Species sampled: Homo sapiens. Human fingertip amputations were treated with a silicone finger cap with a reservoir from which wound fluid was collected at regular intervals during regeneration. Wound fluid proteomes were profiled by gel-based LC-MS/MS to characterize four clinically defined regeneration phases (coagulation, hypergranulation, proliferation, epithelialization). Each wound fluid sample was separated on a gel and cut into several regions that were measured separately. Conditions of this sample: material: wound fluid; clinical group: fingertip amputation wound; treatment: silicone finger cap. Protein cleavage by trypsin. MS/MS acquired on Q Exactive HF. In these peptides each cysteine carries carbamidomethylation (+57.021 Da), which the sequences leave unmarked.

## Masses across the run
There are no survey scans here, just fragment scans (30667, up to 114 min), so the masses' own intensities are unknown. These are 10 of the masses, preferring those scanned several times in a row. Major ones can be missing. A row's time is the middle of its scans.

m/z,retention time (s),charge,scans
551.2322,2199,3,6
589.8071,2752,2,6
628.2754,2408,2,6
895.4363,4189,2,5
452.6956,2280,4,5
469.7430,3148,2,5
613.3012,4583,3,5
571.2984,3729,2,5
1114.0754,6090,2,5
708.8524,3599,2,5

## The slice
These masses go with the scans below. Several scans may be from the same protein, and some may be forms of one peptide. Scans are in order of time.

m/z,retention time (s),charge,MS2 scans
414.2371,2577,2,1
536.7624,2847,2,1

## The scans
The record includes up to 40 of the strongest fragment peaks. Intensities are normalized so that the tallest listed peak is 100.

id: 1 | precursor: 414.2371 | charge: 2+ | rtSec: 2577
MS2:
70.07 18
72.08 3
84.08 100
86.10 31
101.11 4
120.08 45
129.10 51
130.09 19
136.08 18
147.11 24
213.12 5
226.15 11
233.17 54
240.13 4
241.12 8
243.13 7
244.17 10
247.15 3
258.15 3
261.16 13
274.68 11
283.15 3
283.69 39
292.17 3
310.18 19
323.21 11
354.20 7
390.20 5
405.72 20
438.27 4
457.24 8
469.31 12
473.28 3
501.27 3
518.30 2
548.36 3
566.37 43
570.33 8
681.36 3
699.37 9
Candidate sequences:
1. ISGLFYK	95%
Protein: Testis-expressed protein 12 (TEX12, Q9BXU0)
Matched peaks: y1 (147.11) | y2 (310.18) | y3 (457.24) | y4 (570.33) | b3 (258.15) | b5 (518.30) | b6 (681.36) | y1-H2O (129.10) | y1-NH3 (130.09) | y2-H2O (292.17) | b3-H2O (240.13) | precursor-NH3²⁺ (405.72) | immonium K-NH3 (84.08) | immonium L/I (86.10) | immonium K (101.11) | immonium F (120.08) | immonium Y (136.08)

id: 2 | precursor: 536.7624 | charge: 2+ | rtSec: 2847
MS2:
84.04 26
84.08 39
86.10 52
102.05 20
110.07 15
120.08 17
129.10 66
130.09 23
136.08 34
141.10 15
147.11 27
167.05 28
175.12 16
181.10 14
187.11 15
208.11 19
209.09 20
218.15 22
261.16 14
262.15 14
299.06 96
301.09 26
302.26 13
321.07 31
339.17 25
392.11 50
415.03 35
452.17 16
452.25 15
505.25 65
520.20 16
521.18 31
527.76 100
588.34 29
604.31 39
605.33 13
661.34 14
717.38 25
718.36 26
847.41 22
Candidate sequences:
1. QPEGGVGWSR	99%
Protein: Endosialin (CD248, Q9HCU0)
Matched peaks: y1 (175.12) | y2 (262.15) | y4 (505.25) | y5 (604.31) | y6 (661.34) | y7 (718.36) | y8 (847.41) | b2-H2O (208.11) | b2-NH3 (209.09) | b5-NH3 (452.17) | precursor-H2O²⁺ (527.76) | immonium E-H2O (84.04) | immonium E (102.05)

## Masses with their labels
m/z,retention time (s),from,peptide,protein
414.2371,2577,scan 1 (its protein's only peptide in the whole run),ISGLFYK,TEX12 (rests on one peptide)
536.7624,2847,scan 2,QPEGGVGWSR,CD248